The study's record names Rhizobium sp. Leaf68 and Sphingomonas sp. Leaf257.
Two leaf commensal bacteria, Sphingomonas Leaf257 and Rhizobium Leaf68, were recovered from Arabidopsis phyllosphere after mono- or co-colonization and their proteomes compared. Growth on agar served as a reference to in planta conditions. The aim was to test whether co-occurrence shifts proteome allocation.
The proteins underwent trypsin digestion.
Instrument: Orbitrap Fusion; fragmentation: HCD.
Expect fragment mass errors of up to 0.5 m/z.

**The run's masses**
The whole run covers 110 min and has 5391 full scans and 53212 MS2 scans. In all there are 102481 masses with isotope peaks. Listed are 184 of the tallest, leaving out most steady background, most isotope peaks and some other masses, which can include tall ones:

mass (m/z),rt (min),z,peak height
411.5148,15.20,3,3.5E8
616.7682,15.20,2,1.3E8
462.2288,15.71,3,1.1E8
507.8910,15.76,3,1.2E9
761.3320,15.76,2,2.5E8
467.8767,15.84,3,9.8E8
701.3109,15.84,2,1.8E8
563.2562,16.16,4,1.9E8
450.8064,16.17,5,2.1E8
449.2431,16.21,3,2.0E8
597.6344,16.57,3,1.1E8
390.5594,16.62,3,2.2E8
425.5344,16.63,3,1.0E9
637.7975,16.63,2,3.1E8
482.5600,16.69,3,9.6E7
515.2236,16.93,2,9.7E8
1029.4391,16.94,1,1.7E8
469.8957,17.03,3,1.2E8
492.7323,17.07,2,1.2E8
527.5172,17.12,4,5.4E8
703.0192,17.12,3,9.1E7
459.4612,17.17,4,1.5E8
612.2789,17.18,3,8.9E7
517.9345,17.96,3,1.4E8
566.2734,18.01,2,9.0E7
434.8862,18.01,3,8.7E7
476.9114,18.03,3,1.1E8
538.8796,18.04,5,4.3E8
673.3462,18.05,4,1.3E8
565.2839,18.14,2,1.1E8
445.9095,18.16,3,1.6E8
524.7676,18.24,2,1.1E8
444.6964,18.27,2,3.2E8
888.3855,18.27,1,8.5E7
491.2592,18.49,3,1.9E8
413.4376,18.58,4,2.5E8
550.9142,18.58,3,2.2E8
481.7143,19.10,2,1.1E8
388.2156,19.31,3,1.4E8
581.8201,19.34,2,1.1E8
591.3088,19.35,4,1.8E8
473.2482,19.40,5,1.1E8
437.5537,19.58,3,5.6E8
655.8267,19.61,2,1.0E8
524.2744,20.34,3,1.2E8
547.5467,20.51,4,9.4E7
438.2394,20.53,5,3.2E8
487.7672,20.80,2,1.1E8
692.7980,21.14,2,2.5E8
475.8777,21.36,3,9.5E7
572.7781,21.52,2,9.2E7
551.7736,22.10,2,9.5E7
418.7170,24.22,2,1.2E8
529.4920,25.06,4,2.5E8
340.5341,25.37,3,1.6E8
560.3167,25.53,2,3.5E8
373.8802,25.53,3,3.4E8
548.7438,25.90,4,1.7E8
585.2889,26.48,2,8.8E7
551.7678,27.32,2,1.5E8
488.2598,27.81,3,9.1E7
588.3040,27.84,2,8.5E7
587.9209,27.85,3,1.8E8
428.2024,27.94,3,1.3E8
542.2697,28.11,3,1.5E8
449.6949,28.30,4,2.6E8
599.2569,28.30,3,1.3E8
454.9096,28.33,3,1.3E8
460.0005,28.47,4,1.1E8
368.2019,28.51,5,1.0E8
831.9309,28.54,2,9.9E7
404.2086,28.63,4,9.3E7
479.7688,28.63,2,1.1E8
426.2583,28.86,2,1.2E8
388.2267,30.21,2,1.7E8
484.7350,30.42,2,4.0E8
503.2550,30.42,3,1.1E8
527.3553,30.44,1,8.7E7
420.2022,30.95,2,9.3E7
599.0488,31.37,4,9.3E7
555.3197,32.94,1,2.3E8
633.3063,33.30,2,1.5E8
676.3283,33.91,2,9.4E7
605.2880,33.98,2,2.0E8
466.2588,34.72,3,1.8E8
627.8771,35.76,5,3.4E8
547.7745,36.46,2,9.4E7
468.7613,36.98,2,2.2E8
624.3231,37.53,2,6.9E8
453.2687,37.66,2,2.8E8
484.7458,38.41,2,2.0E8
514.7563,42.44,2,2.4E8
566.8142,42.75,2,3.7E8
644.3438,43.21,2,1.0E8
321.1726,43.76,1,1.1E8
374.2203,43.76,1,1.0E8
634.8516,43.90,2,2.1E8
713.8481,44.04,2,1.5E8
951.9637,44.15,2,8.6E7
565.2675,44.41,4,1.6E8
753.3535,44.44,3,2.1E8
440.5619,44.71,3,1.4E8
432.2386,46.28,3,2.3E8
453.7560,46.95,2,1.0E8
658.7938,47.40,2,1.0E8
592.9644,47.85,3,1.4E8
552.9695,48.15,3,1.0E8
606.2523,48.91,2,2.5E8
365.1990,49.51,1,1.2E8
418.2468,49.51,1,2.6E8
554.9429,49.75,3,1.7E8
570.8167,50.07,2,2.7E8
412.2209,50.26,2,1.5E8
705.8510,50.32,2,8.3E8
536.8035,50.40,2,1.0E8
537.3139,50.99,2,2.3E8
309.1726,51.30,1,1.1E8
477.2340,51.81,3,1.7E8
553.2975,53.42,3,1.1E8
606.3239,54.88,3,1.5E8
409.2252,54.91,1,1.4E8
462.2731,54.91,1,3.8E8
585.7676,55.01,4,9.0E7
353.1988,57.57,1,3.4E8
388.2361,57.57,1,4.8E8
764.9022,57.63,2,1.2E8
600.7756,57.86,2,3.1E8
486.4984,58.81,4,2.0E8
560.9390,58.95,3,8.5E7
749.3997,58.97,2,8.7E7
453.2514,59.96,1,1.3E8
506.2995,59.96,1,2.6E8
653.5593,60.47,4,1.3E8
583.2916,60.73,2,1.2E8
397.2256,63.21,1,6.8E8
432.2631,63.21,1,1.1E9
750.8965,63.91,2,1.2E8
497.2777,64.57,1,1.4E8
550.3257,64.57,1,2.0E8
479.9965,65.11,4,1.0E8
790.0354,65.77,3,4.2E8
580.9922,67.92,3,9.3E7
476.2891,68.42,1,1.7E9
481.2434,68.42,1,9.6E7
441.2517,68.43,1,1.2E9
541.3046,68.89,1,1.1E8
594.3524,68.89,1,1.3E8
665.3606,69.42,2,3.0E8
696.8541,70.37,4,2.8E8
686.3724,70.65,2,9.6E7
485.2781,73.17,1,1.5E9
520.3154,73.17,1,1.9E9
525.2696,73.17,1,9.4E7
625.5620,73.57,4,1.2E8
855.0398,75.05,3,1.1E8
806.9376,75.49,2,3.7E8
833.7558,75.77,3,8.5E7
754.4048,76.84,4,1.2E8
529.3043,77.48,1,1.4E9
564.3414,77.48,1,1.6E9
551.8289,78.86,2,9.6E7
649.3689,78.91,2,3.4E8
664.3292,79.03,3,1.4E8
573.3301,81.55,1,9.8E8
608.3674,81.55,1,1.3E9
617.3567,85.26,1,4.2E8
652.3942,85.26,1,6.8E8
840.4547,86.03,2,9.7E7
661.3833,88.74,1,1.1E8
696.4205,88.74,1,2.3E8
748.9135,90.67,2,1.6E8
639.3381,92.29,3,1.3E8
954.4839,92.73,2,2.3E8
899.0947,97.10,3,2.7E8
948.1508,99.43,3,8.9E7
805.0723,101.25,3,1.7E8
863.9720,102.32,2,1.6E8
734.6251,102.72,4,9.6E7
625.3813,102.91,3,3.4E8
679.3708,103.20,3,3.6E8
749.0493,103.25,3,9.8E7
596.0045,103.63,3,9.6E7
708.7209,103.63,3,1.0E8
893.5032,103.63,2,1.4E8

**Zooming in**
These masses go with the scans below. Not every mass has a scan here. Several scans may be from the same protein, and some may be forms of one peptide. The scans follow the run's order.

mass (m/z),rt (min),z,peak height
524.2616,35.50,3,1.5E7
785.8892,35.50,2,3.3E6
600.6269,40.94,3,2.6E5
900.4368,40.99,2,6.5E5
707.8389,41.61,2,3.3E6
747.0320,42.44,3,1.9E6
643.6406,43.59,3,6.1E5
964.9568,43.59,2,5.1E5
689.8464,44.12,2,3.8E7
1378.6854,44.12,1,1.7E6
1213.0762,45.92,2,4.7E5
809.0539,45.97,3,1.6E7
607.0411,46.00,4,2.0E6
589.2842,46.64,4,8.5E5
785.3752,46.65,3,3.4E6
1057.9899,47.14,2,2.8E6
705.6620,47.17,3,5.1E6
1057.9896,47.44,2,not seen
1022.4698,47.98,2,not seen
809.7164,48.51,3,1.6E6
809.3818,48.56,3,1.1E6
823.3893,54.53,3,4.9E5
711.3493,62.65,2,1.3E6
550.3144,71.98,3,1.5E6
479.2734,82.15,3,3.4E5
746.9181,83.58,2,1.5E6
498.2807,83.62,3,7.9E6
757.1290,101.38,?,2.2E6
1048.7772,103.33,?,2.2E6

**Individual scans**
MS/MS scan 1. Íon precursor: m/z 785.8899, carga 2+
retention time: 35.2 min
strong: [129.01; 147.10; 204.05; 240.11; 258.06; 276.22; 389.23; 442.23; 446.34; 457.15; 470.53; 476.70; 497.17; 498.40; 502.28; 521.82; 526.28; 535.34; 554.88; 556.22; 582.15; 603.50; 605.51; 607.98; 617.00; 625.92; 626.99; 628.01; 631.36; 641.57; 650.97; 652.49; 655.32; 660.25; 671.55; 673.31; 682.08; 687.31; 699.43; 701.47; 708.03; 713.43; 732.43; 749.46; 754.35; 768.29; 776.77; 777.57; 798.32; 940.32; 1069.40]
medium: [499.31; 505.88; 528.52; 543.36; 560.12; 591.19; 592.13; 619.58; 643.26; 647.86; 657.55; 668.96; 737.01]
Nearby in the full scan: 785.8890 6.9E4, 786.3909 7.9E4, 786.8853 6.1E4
Shortlist:
1. RGGPEEQGEELIEK, 99%
Assigned peaks: a1+ or y1-H2O+ 129.01; y1+ 147.10; y2+ 276.22; y3+ 389.23; b5+ 497.17; y4+ 502.28; y5+ 631.36; y11++ 650.97; y13++ 708.03; b7+ 754.35; parent-H2O++ 776.77; b9+ 940.32; b10+ 1069.40

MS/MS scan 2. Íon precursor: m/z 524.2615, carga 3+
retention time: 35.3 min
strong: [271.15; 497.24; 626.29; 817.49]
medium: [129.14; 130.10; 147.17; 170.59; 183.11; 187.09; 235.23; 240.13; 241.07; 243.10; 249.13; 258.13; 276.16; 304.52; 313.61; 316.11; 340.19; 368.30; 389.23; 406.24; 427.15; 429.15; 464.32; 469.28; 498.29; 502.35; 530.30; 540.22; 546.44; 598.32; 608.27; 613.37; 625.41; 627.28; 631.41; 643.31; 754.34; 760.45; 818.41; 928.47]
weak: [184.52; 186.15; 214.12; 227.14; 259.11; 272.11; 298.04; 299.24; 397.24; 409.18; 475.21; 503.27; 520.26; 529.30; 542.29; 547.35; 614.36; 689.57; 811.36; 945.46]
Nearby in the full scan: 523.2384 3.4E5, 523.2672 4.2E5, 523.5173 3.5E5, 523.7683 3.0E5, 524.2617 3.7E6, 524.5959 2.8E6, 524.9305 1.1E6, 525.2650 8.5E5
The same neutral mass as scan 1, at another charge and at about the same time. The peaks in common include scan 1's b5+, b7+, y1+, y2+, y3+, y4+ and y5+.
Shortlist:
1. RGGPEEQGEELIEK, 99%
Assigned peaks: a1+ or y1-H2O+ 129.14; y1+ 147.17; a2+ 186.15; b2+ 214.12; a3+ 243.10; b5++ 249.13; y2-H2O+ 258.13; b3+ 271.15; y2+ 276.16; b6++ 313.61; a4+ 340.19; b4+ 368.30; y3+ 389.23; b8++ 406.24; y7++ 409.18; y8-H2O++ 464.32; a5+ 469.28; b5+ 497.24; b5+ M+1 498.29; y4+ 502.35; y4+ M+1 503.27; a6+ 598.32; b6-H2O+ 608.27; y5-H2O+ 613.37; b6+ 626.29; b6+ M+1 627.28; y5+ 631.41; b7+ 754.34; y6+ 760.45; b8+ 811.36; y7+ 817.49; y7+ M+1 818.41; y8-NH3+ 928.47; y8+ 945.46

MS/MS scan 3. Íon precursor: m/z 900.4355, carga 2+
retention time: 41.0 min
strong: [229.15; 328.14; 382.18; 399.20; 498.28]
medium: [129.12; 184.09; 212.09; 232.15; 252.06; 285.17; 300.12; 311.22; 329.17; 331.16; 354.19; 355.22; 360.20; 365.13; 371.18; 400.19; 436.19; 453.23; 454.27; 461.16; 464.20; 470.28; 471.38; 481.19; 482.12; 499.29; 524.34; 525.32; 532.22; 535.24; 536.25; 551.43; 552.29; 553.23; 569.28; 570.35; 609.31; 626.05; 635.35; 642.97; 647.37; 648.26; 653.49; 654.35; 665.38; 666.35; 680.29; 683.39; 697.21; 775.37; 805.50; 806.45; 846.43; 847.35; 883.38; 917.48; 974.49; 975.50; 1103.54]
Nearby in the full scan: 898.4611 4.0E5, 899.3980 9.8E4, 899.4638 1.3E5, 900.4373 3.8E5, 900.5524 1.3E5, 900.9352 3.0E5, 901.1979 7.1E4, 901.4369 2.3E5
Shortlist:
1. NNVAVAGAEGAAQDATQGR, 99%
Assigned peaks: b2-NH3+ 212.09; b2+ 229.15; y2+ 232.15; a3+ 300.12; b3-NH3+ 311.22; b3+ 328.14; y3+ 360.20; a4+ 371.18; b4-NH3+ 382.18; b4+ 399.20; b4+ M+1 400.19; y4+ 461.16; a5+ 470.28; b5-NH3+ 481.19; b5+ 498.28; b5+ M+1 499.29; y5+ 532.22; b6-NH3+ 552.29; b6+ 569.28; b7-NH3+ 609.31; y14-H2O++ 642.97; y6+ 647.37; b8-NH3+ 680.29; y7+ 775.37; y8+ 846.43; y8+ M+1 847.35; b10+ 883.38; y9+ 917.48; y10+ 974.49; y10+ M+1 975.50; y11+ 1103.54

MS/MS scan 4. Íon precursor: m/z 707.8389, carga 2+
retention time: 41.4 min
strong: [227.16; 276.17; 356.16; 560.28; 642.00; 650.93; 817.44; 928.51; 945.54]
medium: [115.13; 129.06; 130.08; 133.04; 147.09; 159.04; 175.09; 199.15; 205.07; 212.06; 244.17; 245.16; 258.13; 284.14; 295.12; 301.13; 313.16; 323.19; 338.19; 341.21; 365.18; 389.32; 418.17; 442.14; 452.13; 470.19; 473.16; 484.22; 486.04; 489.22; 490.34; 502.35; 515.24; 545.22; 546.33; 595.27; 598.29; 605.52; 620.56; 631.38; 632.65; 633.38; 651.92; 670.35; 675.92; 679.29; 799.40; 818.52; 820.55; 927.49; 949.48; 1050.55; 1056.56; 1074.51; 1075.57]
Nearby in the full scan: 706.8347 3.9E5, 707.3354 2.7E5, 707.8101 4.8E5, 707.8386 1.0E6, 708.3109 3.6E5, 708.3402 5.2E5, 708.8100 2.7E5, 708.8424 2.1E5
Against scan 2, this peptide measures about 156.10 Da lighter. Shared peaks include that scan's y1+, y2+, y3+, y4+, y5+, y7+ and y8+. Shifted by that mass: that scan's b3+ to 115.13 (b2+ here), b4+ to 212.06 (b3+ here), b5+ to 341.21 (b4+ here), b6+ to 470.19 (b5+ here), b7+ to 598.29 (b6+ here).
Shortlist:
1. GGPEEQGEELIEK, 99%
Assigned peaks: b2+ 115.13; y1-H2O+ 129.06; y1-NH3+ 130.08; y1+ 147.09; b3+ 212.06; y2-H2O+ 258.13; y2+ 276.17; a4+ 313.16; b4-H2O+ 323.19; b4+ 341.21; y3+ 389.32; a5+ 442.14; b5-H2O+ 452.13; b5+ 470.19; y4+ 502.35; b6+ 598.29; y5+ 631.38; y11-H2O++ 642.00; y11++ 650.93; y7-H2O+ 799.40; y7+ 817.44; y7+ M+1 818.52; y8-H2O+ 927.49; y8-NH3+ 928.51; y8+ 945.54; y9-H2O+ 1056.56; y9+ 1074.51; y9+ M+1 1075.57

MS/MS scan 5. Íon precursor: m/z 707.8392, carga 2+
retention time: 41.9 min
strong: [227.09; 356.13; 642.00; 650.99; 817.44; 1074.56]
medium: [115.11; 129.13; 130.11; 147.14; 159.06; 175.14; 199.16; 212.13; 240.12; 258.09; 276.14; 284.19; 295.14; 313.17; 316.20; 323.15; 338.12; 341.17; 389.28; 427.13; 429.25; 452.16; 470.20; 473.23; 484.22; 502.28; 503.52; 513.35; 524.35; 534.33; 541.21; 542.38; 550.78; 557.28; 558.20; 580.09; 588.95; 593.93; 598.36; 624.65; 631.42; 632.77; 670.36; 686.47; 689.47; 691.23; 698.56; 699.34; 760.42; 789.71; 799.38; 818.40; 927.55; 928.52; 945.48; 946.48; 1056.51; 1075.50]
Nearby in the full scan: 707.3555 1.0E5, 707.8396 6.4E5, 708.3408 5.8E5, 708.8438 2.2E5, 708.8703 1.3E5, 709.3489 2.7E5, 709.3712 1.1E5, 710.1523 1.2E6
The same precursor as scan 4 and at about the same time. Shared peaks include that scan's y2+, y3+, y4+, y5+, y7+, y8+, y9+ and y11++.
Shortlist:
1. GGPEEQGEELIEK, 99%
Assigned peaks: b2+ 115.11; y1-H2O+ 129.13; y1+ 147.14; b3+ 212.13; y2-H2O+ 258.09; y2+ 276.14; a4+ 313.17; b4-H2O+ 323.15; b4+ 341.17; y3+ 389.28; b5-H2O+ 452.16; b5+ 470.20; y8++ 473.23; y4+ 502.28; b6+ 598.36; y5+ 631.42; y11-H2O++ 642.00; y11++ 650.99; y12-H2O++ 670.36; y6+ 760.42; y7+ 817.44; y7+ M+1 818.40; y8-NH3+ 928.52; y8+ 945.48; y8+ M+1 946.48; y9-H2O+ 1056.51; y9+ 1074.56; y9+ M+1 1075.50

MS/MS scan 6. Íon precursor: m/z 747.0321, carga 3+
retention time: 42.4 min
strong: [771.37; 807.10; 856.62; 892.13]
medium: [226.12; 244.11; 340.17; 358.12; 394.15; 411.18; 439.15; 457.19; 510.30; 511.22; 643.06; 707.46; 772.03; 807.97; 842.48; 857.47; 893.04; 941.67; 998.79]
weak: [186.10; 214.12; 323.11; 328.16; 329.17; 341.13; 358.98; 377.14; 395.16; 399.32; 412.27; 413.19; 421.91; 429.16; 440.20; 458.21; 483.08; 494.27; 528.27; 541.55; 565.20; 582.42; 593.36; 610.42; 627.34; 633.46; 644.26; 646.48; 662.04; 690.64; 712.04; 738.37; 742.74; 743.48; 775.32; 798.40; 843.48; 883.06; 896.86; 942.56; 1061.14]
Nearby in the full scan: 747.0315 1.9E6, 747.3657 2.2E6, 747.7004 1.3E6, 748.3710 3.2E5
Shortlist:
1. ENNVAVAGAEGAAQDATQGRGPR, 99%
Assigned peaks: b2-H2O+ 226.12; b2+ 244.11; y3+ 329.17; b3-H2O+ 340.17; b3+ 358.12; b3+ M+1 358.98; b4-H2O+ 439.15; b4+ 457.19; b4+ M+1 458.21; b5-H2O+ 510.30; b5+ 528.27; b6+ 627.34; y13++ 643.06; y14++ 707.46; y7+ or y16++ 771.37; y17++ 807.10; y8+ 842.48; y8+ M+1 843.48; y18++ 856.62; y19++ 892.13; y20++ 941.67; y21++ 998.79

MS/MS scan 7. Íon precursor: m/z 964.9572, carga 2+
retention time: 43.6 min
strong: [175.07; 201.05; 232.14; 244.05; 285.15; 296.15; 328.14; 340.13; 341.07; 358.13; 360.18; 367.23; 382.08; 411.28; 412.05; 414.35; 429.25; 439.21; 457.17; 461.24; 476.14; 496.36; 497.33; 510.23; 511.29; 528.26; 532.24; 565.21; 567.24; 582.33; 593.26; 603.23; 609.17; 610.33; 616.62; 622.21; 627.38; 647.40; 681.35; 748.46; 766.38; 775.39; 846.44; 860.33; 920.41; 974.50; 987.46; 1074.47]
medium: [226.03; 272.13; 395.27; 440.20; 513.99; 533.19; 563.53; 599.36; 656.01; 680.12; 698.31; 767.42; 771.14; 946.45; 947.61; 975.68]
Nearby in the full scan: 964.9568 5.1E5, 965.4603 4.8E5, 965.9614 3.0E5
Against scan 3, the neutral mass is about 129.04 Da heavier. Recurring here: that scan's y2+, y3+, y4+, y5+, y6+, y7+, y8+ and y10+. Moved by the same mass: that scan's b2+ to 358.13 (b3+ here), b3+ to 457.17 (b4+ here), b4+ to 528.26 (b5+ here), b5+ to 627.38 (b6+ here), b6+ to 698.31 (b7+ here).
Shortlist:
1. ENNVAVAGAEGAAQDATQGR, 99%
Assigned peaks: y1+ 175.07; b2-H2O+ 226.03; y2+ 232.14; b2+ 244.05; b3-H2O+ 340.13; b3+ 358.13; y3+ 360.18; b4-H2O+ 439.21; b4+ 457.17; y4+ 461.24; b5-H2O+ 510.23; b5+ 528.26; y5+ 532.24; y5+ M+1 533.19; a6+ 599.36; b6-NH3+ 610.33; b6+ 627.38; y6+ 647.40; b7-NH3+ 681.35; b7+ 698.31; y7+ 775.39; y8+ 846.44; y10+ 974.50; y10+ M+1 975.68

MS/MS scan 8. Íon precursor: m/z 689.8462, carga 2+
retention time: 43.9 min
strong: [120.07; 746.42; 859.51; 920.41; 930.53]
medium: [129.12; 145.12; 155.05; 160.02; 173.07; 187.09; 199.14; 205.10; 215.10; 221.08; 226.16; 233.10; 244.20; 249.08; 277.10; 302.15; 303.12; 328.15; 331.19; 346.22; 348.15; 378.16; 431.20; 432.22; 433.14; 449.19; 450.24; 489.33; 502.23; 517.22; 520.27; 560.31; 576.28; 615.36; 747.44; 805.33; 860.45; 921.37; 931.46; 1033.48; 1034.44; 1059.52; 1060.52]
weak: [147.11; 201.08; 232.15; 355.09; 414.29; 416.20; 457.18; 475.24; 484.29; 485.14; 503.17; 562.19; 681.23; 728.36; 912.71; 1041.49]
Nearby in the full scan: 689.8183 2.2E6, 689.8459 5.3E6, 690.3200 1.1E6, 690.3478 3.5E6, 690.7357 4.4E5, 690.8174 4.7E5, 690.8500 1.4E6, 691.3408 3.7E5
Shortlist:
1. ATFEALGEQTSPK, 99%
Assigned peaks: F immonium 120.07; y1-H2O+ 129.12; a2+ 145.12; y1+ 147.11; b2-H2O+ 155.05; b2+ 173.07; y2-H2O+ 226.16; y2+ 244.20; b3-H2O+ 302.15; y3+ 331.19; y4-H2O+ 414.29; b4-H2O+ 431.20; b4+ 449.19; b4+ M+1 450.24; b5-H2O+ 502.23; b5-H2O+ M+1 503.17; b5+ 520.27; y5+ 560.31; b6-H2O+ 615.36; y7-H2O+ 728.36; y7+ 746.42; y7+ M+1 747.44; y8+ 859.51; y8+ M+1 860.45; y9+ 930.53; y9+ M+1 931.46; y10-H2O+ 1041.49; y10+ 1059.52; y10+ M+1 1060.52

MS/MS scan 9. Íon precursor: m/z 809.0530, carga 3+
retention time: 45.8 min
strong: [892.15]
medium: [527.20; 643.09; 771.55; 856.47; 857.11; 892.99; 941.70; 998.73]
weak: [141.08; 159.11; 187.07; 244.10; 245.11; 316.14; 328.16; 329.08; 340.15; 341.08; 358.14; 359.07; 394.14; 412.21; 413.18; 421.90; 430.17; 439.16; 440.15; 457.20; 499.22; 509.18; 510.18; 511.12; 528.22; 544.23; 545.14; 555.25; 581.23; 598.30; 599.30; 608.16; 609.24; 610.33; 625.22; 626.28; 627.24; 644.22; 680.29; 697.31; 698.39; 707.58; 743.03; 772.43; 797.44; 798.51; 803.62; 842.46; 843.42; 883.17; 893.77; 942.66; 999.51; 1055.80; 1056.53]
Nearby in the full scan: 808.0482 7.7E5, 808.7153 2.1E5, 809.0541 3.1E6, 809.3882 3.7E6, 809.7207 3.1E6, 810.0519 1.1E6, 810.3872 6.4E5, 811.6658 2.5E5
Against scan 6, this peptide measures about 186.06 Da heavier. The peaks in common include scan 6's y8+, y14++, y19++, y20++ and y21++. Moved by the same mass: that scan's b3+ to 544.23 (b5+ here).
Shortlist:
1. ADENNVAVAGAEGAAQDATQGRGPR, 90%
Assigned peaks: b2+ 187.07; y8++ 421.90; b5-NH3+ 527.20; b5-NH3+ M+1 528.22; b5+ 544.23; y13++ or b6+ 643.09; b7-NH3+ 697.31; y14++ 707.58; y15++ 743.03; y7+ or y16++ 771.55; y8+ 842.46; y8+ M+1 843.42; y18++ or a9+ 856.47; y19++ 892.15; y20++ 941.70; y21++ 998.73; y22++ 1055.80

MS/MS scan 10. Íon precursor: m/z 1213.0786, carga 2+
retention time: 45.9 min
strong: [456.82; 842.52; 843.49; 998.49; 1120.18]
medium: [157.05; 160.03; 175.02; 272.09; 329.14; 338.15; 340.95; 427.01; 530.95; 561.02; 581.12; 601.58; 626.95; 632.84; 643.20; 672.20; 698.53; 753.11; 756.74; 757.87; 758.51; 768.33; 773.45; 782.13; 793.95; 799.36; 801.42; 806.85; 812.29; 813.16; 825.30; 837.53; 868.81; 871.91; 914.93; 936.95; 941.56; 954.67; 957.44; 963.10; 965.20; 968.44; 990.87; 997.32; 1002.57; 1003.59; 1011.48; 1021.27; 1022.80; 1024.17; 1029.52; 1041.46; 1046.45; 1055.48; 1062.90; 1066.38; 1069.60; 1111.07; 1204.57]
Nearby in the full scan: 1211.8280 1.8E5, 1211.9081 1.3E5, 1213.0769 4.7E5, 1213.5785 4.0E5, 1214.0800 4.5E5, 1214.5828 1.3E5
Same neutral mass as scan 9, in a different charge state and at about the same time. The peaks in common include scan 9's y8+, y21++ and y22++.
Shortlist:
1. ADENNVAVAGAEGAAQDATQGRGPR, 90%
Assigned peaks: y1-H2O+ 157.05; y1+ 175.02; y2+ 272.09; y3+ 329.14; b6+ 643.20; y17++ 806.85; b8+ 813.16; y8-NH3+ 825.30; y8+ 842.52; y8+ M+1 843.49; b10+ or y20++ 941.56; y9+ 957.44; y21++ 998.49; y22++ 1055.48; y23++ 1120.18

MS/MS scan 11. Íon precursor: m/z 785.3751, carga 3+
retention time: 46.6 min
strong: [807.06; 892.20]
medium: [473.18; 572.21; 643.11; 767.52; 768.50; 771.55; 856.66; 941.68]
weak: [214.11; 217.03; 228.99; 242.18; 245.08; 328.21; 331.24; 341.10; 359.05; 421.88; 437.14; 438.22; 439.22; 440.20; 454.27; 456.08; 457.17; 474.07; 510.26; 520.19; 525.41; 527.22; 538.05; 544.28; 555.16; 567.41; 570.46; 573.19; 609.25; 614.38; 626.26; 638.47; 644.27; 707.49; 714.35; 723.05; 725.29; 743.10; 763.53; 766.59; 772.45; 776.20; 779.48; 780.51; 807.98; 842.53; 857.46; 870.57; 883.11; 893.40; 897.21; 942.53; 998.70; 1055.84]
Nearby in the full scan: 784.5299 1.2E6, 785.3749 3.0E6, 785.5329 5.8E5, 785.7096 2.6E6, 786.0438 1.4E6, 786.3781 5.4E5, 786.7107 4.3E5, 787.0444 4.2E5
Relative to scan 9, the neutral mass is about 71.03 Da lighter. Shared peaks include that scan's y8+, y14++, y15++, y19++, y20++ and y21++. Shifted by that mass: that scan's b5+ to 473.18 (b4+ here).
Shortlist:
1. DENNVAVAGAEGAAQDATQGRGPR, 90%
Assigned peaks: a2+ 217.03; b2+ 245.08; a3+ 331.24; b3+ 359.05; b4+ 473.18; b4+ M+1 474.07; b5+ 572.21; b5+ M+1 573.19; y14++ 707.49; y15++ 743.10; y7+ or y16++ 771.55; y17++ 807.06; y8+ 842.53; y18++ 856.66; y19++ 892.20; y20++ 941.68; y21++ 998.70

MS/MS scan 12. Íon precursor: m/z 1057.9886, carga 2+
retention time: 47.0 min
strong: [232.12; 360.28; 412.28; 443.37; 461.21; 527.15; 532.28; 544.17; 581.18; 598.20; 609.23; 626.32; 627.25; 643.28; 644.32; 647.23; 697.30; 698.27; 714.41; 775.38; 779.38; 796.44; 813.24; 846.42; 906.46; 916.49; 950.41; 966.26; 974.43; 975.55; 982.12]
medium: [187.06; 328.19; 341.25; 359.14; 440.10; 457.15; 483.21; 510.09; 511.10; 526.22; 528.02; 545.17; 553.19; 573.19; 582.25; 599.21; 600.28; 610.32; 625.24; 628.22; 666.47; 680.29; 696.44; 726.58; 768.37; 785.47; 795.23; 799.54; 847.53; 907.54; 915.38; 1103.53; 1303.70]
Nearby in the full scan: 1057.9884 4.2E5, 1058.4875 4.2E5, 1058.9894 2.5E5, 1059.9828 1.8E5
Compared with scan 7, the neutral mass is about 186.06 Da heavier. Shared peaks include scan 7's y2+, y3+, y4+, y5+, y6+, y7+, y8+ and y10+. Moved by the same mass: scan 7's b3+ to 544.17 (b5+ here), b4+ to 643.28 (b6+ here), b5+ to 714.41 (b7+ here), b6+ to 813.24 (b8+ here).
Shortlist:
1. ADENNVAVAGAEGAAQDATQGR, 99%
Assigned peaks: b2+ 187.06; y2+ 232.12; y3+ 360.28; y4+ 461.21; b5-H2O+ 526.22; b5-NH3+ 527.15; b5-NH3+ M+1 528.02; y5+ 532.28; b5+ 544.17; b5+ M+1 545.17; b6-H2O+ 625.24; b6-NH3+ 626.32; b6+ 643.28; b6+ M+1 644.32; y6+ 647.23; b7-NH3+ 697.30; b7+ 714.41; y7+ 775.38; b8-H2O+ 795.23; b8+ 813.24; y8+ 846.42; y8+ M+1 847.53; y10+ 974.43; y10+ M+1 975.55; y11+ 1103.53

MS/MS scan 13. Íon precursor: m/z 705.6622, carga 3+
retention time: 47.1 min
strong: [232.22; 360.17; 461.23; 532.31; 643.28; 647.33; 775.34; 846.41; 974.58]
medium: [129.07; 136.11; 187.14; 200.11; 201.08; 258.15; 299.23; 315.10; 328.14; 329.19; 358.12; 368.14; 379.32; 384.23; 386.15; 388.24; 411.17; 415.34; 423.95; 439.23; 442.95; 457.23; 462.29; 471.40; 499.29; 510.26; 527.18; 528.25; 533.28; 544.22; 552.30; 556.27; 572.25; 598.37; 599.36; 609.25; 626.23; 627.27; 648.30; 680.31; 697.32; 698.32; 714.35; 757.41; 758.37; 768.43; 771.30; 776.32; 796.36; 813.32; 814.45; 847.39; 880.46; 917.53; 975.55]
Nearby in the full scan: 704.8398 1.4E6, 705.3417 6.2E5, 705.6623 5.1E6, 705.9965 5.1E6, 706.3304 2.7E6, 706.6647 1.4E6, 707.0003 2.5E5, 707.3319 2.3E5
The same neutral mass as scan 12, at another charge and at about the same time. Shared peaks include scan 12's y2+, y3+, y4+, y5+, y6+, y7+, y8+ and y10+.
Shortlist:
1. ADENNVAVAGAEGAAQDATQGR, 99%
Assigned peaks: b2+ 187.14; y2+ 232.22; y3+ 360.17; y7++ 388.24; y8++ 423.95; y4+ 461.23; y4+ M+1 462.29; b5-NH3+ 527.18; y5+ 532.31; y5+ M+1 533.28; b5+ 544.22; y11++ 552.30; b6-NH3+ or b14-H2O++ 626.23; b6+ 643.28; y6+ 647.33; y6+ M+1 648.30; b7-NH3+ 697.32; b7+ 714.35; y7-H2O+ 757.41; y7-NH3+ 758.37; y7+ 775.34; y7+ M+1 776.32; b8-NH3+ 796.36; b8+ 813.32; b8+ M+1 814.45; y8+ 846.41; y8+ M+1 847.39; y9+ 917.53; y10+ 974.58; y10+ M+1 975.55

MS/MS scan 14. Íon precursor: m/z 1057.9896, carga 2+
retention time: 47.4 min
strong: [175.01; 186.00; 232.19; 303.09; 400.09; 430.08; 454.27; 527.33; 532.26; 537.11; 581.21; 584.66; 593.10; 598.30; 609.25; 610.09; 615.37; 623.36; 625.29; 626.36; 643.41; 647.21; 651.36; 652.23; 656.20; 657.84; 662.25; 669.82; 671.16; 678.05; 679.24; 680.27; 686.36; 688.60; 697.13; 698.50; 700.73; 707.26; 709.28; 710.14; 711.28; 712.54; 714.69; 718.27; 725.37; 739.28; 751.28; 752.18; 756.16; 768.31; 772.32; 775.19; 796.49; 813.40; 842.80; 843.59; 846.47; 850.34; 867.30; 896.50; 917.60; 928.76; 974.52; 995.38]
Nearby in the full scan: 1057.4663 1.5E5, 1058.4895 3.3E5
The same neutral mass as scan 13, in a different charge state and at about the same time. Recurring here: that scan's b6+, b8+, y2+, y5+, y6+, y8+, y9+ and y10+.
Shortlist:
1. ADENNVAVAGAEGAAQDATQGR, 99%
Assigned peaks: y1+ 175.01; y2+ 232.19; b4+ 430.08; y5+ 532.26; b6+ 643.41; y6+ 647.21; b8+ 813.40; y8+ 846.47; y9+ 917.60; y10+ 974.52

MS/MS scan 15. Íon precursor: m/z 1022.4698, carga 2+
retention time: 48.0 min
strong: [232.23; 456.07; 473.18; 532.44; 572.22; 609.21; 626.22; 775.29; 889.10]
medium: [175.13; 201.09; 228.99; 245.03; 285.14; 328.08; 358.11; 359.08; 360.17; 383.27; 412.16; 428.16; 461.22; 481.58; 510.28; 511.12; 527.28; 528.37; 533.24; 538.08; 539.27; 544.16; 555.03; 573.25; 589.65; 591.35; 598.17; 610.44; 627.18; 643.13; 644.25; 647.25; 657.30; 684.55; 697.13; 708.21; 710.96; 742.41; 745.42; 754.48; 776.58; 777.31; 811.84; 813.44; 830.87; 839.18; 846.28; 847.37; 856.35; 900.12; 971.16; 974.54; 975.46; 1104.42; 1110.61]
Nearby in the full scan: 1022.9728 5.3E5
Against scan 12, this peptide measures about 71.04 Da lighter. Shared peaks include scan 12's y2+, y3+, y4+, y5+, y6+, y7+, y8+ and y10+. Shifted by that mass: scan 12's b5+ to 473.18 (b4+ here), b6+ to 572.22 (b5+ here), b8+ to 742.41 (b7+ here).
Shortlist:
1. DENNVAVAGAEGAAQDATQGR, 99%
Assigned peaks: y1+ 175.13; y2+ 232.23; b2+ 245.03; b3+ 359.08; y3+ 360.17; b4-NH3+ 456.07; y4+ 461.22; b4+ 473.18; y5+ 532.44; a5+ 544.16; b5+ 572.22; b5+ M+1 573.25; b6-NH3+ 626.22; b6-NH3+ M+1 627.18; y6+ 647.25; b7+ 742.41; y7+ 775.29; b8+ 813.44; y8+ 846.28; y8+ M+1 847.37; y10+ 974.54; y10+ M+1 975.46

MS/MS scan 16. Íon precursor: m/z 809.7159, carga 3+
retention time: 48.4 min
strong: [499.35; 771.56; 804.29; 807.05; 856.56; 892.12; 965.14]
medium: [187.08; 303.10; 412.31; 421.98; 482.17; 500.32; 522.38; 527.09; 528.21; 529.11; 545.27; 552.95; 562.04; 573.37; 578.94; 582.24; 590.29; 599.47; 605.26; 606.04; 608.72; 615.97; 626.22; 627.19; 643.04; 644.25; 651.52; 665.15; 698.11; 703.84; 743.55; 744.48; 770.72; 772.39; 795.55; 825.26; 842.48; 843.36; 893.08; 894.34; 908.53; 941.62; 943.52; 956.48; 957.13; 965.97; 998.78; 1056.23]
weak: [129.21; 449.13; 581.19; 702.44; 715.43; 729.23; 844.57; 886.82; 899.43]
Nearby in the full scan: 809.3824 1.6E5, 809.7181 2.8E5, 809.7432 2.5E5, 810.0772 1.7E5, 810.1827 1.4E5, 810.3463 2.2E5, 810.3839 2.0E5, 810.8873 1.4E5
Shortlist:
1. ADENN(+0.98)VAVAGAEGAAQDATQGRGPR picked at isotope +1, 60%
2. ADEN(+0.98)NVAVAGAEGAAQDATQGRGPR picked at isotope +1, 25%
3. another sequence or form, 15%
Assigned peaks for the first candidate: b2+ 187.08; b5-H2O+ 527.09; b5-NH3+ 528.21; b5+ 545.27; b6-H2O+ 626.22; y13++ 643.04; b7+ 715.43; y7+ or y16++ 771.56; y17++ 807.05; y8+ 842.48; y8+ M+1 843.36; y18++ 856.56; y19++ 892.12; y20++ 941.62; y22++ 1056.23

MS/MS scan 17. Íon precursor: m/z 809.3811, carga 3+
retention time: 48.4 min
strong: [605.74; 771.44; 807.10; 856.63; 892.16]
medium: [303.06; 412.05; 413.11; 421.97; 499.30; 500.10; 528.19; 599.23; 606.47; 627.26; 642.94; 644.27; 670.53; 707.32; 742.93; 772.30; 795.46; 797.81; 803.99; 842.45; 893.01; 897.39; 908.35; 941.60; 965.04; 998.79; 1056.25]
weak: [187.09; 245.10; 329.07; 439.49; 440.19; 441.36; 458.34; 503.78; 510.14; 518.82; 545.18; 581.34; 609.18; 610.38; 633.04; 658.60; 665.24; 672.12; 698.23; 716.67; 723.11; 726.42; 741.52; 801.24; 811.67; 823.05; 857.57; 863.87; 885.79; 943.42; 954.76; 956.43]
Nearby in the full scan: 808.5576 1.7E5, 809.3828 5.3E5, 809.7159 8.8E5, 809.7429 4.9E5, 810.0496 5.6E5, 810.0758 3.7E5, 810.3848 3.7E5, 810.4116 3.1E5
Compared with scan 10, the neutral mass is about 0.98 Da heavier. Recurring here: scan 10's y3+, y8+ and y17++.
Shortlist:
1. ADENN(+0.98)VAVAGAEGAAQDATQGRGPR, 50%
2. ADEN(+0.98)NVAVAGAEGAAQDATQGRGPR, 45%
Assigned peaks for the first candidate: b2+ 187.09; y3+ 329.07; y8++ 421.97; b5-NH3+ 528.19; b5+ 545.18; y13++ 642.94; b6+ 644.27; y14++ 707.32; y15++ 742.93; y7+ 771.44; y7+ M+1 772.30; y17++ 807.10; y8+ 842.45; y18++ 856.63; y19++ 892.16; y20++ 941.60; y22++ 1056.25

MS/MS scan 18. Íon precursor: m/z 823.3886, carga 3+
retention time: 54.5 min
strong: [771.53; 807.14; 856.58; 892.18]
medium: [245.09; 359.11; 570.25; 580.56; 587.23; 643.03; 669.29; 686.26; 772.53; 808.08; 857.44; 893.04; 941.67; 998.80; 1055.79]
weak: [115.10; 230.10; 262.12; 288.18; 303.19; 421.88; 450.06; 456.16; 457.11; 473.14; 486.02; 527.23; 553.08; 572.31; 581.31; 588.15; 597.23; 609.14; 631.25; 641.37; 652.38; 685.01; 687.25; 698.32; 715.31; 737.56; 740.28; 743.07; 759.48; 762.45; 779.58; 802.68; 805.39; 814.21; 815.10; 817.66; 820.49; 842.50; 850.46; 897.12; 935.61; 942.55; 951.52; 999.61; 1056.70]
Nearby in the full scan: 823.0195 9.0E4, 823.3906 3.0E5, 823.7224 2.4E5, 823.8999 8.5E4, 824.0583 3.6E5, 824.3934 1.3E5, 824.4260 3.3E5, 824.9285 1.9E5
Against scan 10, this peptide measures about 43.00 Da heavier. Shared peaks include scan 10's y8+, y17++, y21++ and y22++. Moved by the same mass: scan 10's b6+ to 686.26.
Shortlist:
1. (+43.01)-ADENNVAVAGAEGAAQDATQGRGPR, 85%
2. another sequence or form, 15%
Assigned peaks: b1+ 115.10; b2+ 230.10; b3+ 359.11; b4-NH3+ 456.16; b4+ 473.14; b5+ 587.23; b5+ M+1 588.15; y13++ 643.03; y6-H2O+ 652.38; b6-NH3+ 669.29; b6+ 686.26; b6+ M+1 687.25; b7-NH3+ 740.28; y15++ 743.07; y7+ or y16++ 771.53; y17++ 807.14; y8+ 842.50; y18++ 856.58; y19++ 892.18; y20++ 941.67; y21++ 998.80; y22++ 1055.79

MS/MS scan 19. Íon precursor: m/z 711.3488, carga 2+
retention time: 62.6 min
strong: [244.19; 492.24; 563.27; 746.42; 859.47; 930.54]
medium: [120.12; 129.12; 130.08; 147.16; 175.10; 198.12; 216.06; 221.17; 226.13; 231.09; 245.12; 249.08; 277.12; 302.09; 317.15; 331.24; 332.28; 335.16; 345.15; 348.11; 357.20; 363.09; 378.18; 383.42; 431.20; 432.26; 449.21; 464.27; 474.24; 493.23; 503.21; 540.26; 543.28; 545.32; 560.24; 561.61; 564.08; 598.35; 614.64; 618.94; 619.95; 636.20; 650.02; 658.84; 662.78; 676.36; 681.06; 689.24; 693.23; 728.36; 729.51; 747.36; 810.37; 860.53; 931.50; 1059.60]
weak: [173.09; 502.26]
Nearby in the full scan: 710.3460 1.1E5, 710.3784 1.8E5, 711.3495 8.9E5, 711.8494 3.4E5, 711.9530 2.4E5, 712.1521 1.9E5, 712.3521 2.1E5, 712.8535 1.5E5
Against scan 8, this peptide measures about 43.01 Da heavier. Recurring here: scan 8's y1+, y2+, y3+, y5+, y7+, y8+, y9+ and y10+. Moved by the same mass: that scan's b2+ to 216.06, b4+ to 492.24, b5+ to 563.27.
Shortlist:
1. (+43.01)-ATFEALGEQTSPK, 90%
Assigned peaks: F immonium 120.12; y1-H2O+ 129.12; y1+ 147.16; b2-H2O+ 198.12; b2+ 216.06; y2-H2O+ 226.13; y2+ 244.19; y3+ 331.24; a3+ 335.16; b3-H2O+ 345.15; b3+ 363.09; y4+ 432.26; a4+ 464.27; b4-H2O+ 474.24; b4+ 492.24; b4+ M+1 493.23; y5-NH3+ 543.28; b5-H2O+ 545.32; y5+ 560.24; b5+ 563.27; b5+ M+1 564.08; b6+ 676.36; y6+ 689.24; y7-H2O+ 728.36; y7+ 746.42; y7+ M+1 747.36; y8+ 859.47; y8+ M+1 860.53; y9+ 930.54; y9+ M+1 931.50; y10+ 1059.60

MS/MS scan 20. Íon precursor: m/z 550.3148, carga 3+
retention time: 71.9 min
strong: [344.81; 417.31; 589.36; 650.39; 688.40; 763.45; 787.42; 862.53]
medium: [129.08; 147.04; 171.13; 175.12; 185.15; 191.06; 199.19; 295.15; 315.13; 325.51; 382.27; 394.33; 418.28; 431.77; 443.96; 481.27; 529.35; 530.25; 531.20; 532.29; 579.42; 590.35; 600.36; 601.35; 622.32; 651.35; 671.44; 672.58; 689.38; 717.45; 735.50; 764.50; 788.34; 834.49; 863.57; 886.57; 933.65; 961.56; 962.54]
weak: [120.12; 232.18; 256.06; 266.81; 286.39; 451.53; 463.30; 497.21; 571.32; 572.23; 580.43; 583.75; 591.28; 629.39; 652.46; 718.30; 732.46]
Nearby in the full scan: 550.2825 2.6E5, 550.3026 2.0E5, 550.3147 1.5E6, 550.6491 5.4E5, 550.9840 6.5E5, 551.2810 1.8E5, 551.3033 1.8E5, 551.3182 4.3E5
Shortlist:
1. RFGFAALVVVGDGKGR, 99%
Assigned peaks: F immonium 120.12; a1+ 129.08; y1+ 175.12; y2+ 232.18; y5++ 266.81; y6++ 295.15; y7++ 344.81; b7++ 382.27; y8++ 394.33; y4+ 417.31; y4+ M+1 418.28; b8++ 431.77; b9++ 481.27; y5+ 532.29; b5+ 579.42; b5+ M+1 580.43; y6+ 589.36; y6+ M+1 590.35; b6+ 650.39; b6+ M+1 651.35; y7-NH3+ 671.44; y7+ 688.40; y7+ M+1 689.38; a7+ 735.50; b7+ 763.45; b7+ M+1 764.50; y8+ 787.42; y8+ M+1 788.34; b8+ 862.53; b8+ M+1 863.57; y9+ 886.57; b9+ 961.56; b9+ M+1 962.54

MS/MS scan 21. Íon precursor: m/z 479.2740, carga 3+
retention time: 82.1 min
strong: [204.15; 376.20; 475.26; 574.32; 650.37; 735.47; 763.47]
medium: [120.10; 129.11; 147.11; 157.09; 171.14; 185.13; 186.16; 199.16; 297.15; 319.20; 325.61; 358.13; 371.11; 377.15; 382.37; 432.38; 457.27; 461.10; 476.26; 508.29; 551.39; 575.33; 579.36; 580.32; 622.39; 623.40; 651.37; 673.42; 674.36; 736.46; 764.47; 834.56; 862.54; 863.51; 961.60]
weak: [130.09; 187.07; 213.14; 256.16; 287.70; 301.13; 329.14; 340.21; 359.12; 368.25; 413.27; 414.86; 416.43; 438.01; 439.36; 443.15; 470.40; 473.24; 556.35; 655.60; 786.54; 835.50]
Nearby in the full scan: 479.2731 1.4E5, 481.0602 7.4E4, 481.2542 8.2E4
Against scan 20, the neutral mass is about 213.12 Da lighter. The peaks in common include that scan's b5+, b6+, b7+, b7++, b8+ and b9+. Moved by the same mass: that scan's y4+ to 204.15 (y2+ here), y5+ to 319.20 (y3+ here), y6+ to 376.20 (y4+ here), y7+ to 475.26 (y5+ here), y8+ to 574.32 (y6+ here).
Shortlist:
1. RFGFAALVVVGDGK, 99%
Assigned peaks: F immonium 120.10; a1+ or y1-H2O+ 129.11; y1+ 147.11; y2+ 204.15; y6++ 287.70; y3-H2O+ 301.13; y3+ 319.20; y4+ 376.20; y4+ M+1 377.15; b7++ 382.37; y5-H2O+ 457.27; y5+ 475.26; y5+ M+1 476.26; b4+ 508.29; y6-H2O+ 556.35; y6+ 574.32; y6+ M+1 575.33; b5+ 579.36; b5+ M+1 580.32; a6+ 622.39; b6+ 650.37; b6+ M+1 651.37; y7+ 673.42; y7+ M+1 674.36; b7+ 763.47; b7+ M+1 764.47; y8+ 786.54; a8+ 834.56; b8+ 862.54; b8+ M+1 863.51; b9+ 961.60

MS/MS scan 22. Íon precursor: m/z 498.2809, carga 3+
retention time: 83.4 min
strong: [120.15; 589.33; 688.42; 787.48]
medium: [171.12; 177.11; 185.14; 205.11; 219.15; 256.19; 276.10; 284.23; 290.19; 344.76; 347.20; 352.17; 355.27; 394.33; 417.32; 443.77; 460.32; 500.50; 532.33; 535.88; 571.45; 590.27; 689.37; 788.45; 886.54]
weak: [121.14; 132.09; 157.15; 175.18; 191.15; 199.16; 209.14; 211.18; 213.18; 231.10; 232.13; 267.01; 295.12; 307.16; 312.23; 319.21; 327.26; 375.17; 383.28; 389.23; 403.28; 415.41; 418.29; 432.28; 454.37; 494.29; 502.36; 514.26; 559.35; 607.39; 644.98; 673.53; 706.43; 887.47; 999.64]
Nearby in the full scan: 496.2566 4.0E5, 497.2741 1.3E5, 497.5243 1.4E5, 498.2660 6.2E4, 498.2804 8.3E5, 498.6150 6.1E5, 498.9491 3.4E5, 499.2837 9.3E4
Compared with scan 20, this peptide measures about 156.10 Da lighter. Shared peaks include scan 20's y1+, y2+, y4+, y5+, y6+, y7+, y8+ and y9+. Moved by the same mass, divided by the ion's charge: scan 20's b6+ to 494.29 (b5+ here), b7+ to 607.39 (b6+ here), b8+ to 706.43 (b7+ here), b9++ to 403.28 (b8++ here).
Shortlist:
1. FGFAALVVVGDGKGR, 99%
Assigned peaks: F immonium 120.15; y1-H2O+ 157.15; y1+ 175.18; a2+ 177.11; b2+ 205.11; y4++ 209.14; y2+ 232.13; y7++ or b7-H2O++ 344.76; b3+ 352.17; y8++ or b8-H2O++ 394.33; b8++ 403.28; y4+ 417.32; y4+ M+1 418.29; y9++ or b9-H2O++ 443.77; b5+ 494.29; y10++ 500.50; y5-H2O+ 514.26; y5+ 532.33; y11++ 535.88; y12++ 571.45; y6+ 589.33; y6+ M+1 590.27; b6+ 607.39; y13++ 644.98; y14++ 673.53; y7+ 688.42; y7+ M+1 689.37; b7+ 706.43; y8+ 787.48; y8+ M+1 788.45; y9+ 886.54; y9+ M+1 887.47; y10+ 999.64

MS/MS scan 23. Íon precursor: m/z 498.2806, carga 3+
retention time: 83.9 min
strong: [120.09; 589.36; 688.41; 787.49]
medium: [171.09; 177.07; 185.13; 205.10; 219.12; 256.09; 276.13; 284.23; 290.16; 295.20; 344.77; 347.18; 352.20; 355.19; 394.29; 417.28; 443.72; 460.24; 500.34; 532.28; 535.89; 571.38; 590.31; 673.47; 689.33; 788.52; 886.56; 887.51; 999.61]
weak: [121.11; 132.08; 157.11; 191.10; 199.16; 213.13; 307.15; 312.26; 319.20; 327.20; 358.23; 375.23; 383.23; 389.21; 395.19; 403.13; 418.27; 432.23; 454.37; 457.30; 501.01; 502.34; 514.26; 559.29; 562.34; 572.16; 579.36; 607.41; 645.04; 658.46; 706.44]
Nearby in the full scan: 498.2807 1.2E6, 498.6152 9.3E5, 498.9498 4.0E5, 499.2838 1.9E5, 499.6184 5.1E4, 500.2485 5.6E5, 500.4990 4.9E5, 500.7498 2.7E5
The same precursor as scan 22 and at about the same time. Shared peaks include that scan's y7+, y8+, y9+, y10+, y10++, y11++, y13++ and y14++.
Shortlist:
1. FGFAALVVVGDGKGR, 99%
Assigned peaks: F immonium 120.09; y1-H2O+ 157.11; a2+ 177.07; b2+ 205.10; y7++ or b7-H2O++ 344.77; b3+ 352.20; y8++ or b8-H2O++ 394.29; y4+ 417.28; y4+ M+1 418.27; y9++ or b9-H2O++ 443.72; y10++ 500.34; y5+ 532.28; y11++ 535.89; y12++ or y6-H2O+ 571.38; y6+ 589.36; y6+ M+1 590.31; b6+ 607.41; y13++ 645.04; y14++ 673.47; y7+ 688.41; y7+ M+1 689.33; b7+ 706.44; y8+ 787.49; y8+ M+1 788.52; y9+ 886.56; y9+ M+1 887.51; y10+ 999.61

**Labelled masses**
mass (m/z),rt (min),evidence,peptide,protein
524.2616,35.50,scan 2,RGGPEEQGEELIEK,rpsE
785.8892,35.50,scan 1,RGGPEEQGEELIEK,rpsE
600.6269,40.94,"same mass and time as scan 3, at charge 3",NNVAVAGAEGAAQDATQGR,rpsE
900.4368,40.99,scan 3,NNVAVAGAEGAAQDATQGR,rpsE
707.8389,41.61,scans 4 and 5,GGPEEQGEELIEK,rpsE
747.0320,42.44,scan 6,ENNVAVAGAEGAAQDATQGRGPR,rpsE
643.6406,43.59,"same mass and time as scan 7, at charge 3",ENNVAVAGAEGAAQDATQGR,rpsE
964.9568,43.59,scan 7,ENNVAVAGAEGAAQDATQGR,rpsE
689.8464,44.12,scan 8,ATFEALGEQTSPK,a variant or close relative of rpsE
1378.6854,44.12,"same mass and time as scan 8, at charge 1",ATFEALGEQTSPK,a variant or close relative of rpsE
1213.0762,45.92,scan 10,ADENNVAVAGAEGAAQDATQGRGPR,rpsE
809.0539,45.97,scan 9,ADENNVAVAGAEGAAQDATQGRGPR,rpsE
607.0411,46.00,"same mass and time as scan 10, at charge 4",ADENNVAVAGAEGAAQDATQGRGPR,rpsE
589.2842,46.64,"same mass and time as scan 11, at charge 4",DENNVAVAGAEGAAQDATQGRGPR,rpsE
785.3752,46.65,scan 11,DENNVAVAGAEGAAQDATQGRGPR,rpsE
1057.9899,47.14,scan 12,ADENNVAVAGAEGAAQDATQGR,rpsE
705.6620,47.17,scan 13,ADENNVAVAGAEGAAQDATQGR,rpsE
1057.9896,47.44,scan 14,ADENNVAVAGAEGAAQDATQGR,rpsE
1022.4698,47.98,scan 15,DENNVAVAGAEGAAQDATQGR,rpsE
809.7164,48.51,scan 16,ADENN(+0.98)VAVAGAEGAAQDATQGRGPR picked at isotope +1 (uncertain),rpsE
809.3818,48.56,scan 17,ADENN(+0.98)VAVAGAEGAAQDATQGRGPR (site uncertain),rpsE
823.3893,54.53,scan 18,(+43.01)-ADENNVAVAGAEGAAQDATQGRGPR,rpsE
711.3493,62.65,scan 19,(+43.01)-ATFEALGEQTSPK,a variant or close relative of rpsE
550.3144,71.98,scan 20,RFGFAALVVVGDGKGR,rpsE
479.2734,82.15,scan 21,RFGFAALVVVGDGK,rpsE
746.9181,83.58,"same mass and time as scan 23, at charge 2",FGFAALVVVGDGKGR,rpsE
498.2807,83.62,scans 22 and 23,FGFAALVVVGDGKGR,rpsE
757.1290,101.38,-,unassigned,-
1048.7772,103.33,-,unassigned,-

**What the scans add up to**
- Scans 1, 2, 3, 4, 5, 6, 7, 8, 9, 10, 11, 12, 13, 14, 15, 16, 17, 18, 19, 20, 21, 22 and 23: 13 peptides of Small ribosomal subunit protein uS5 (rpsE, A0ABU5LV92, Sphingomonas sanguinis) or of its close relatives.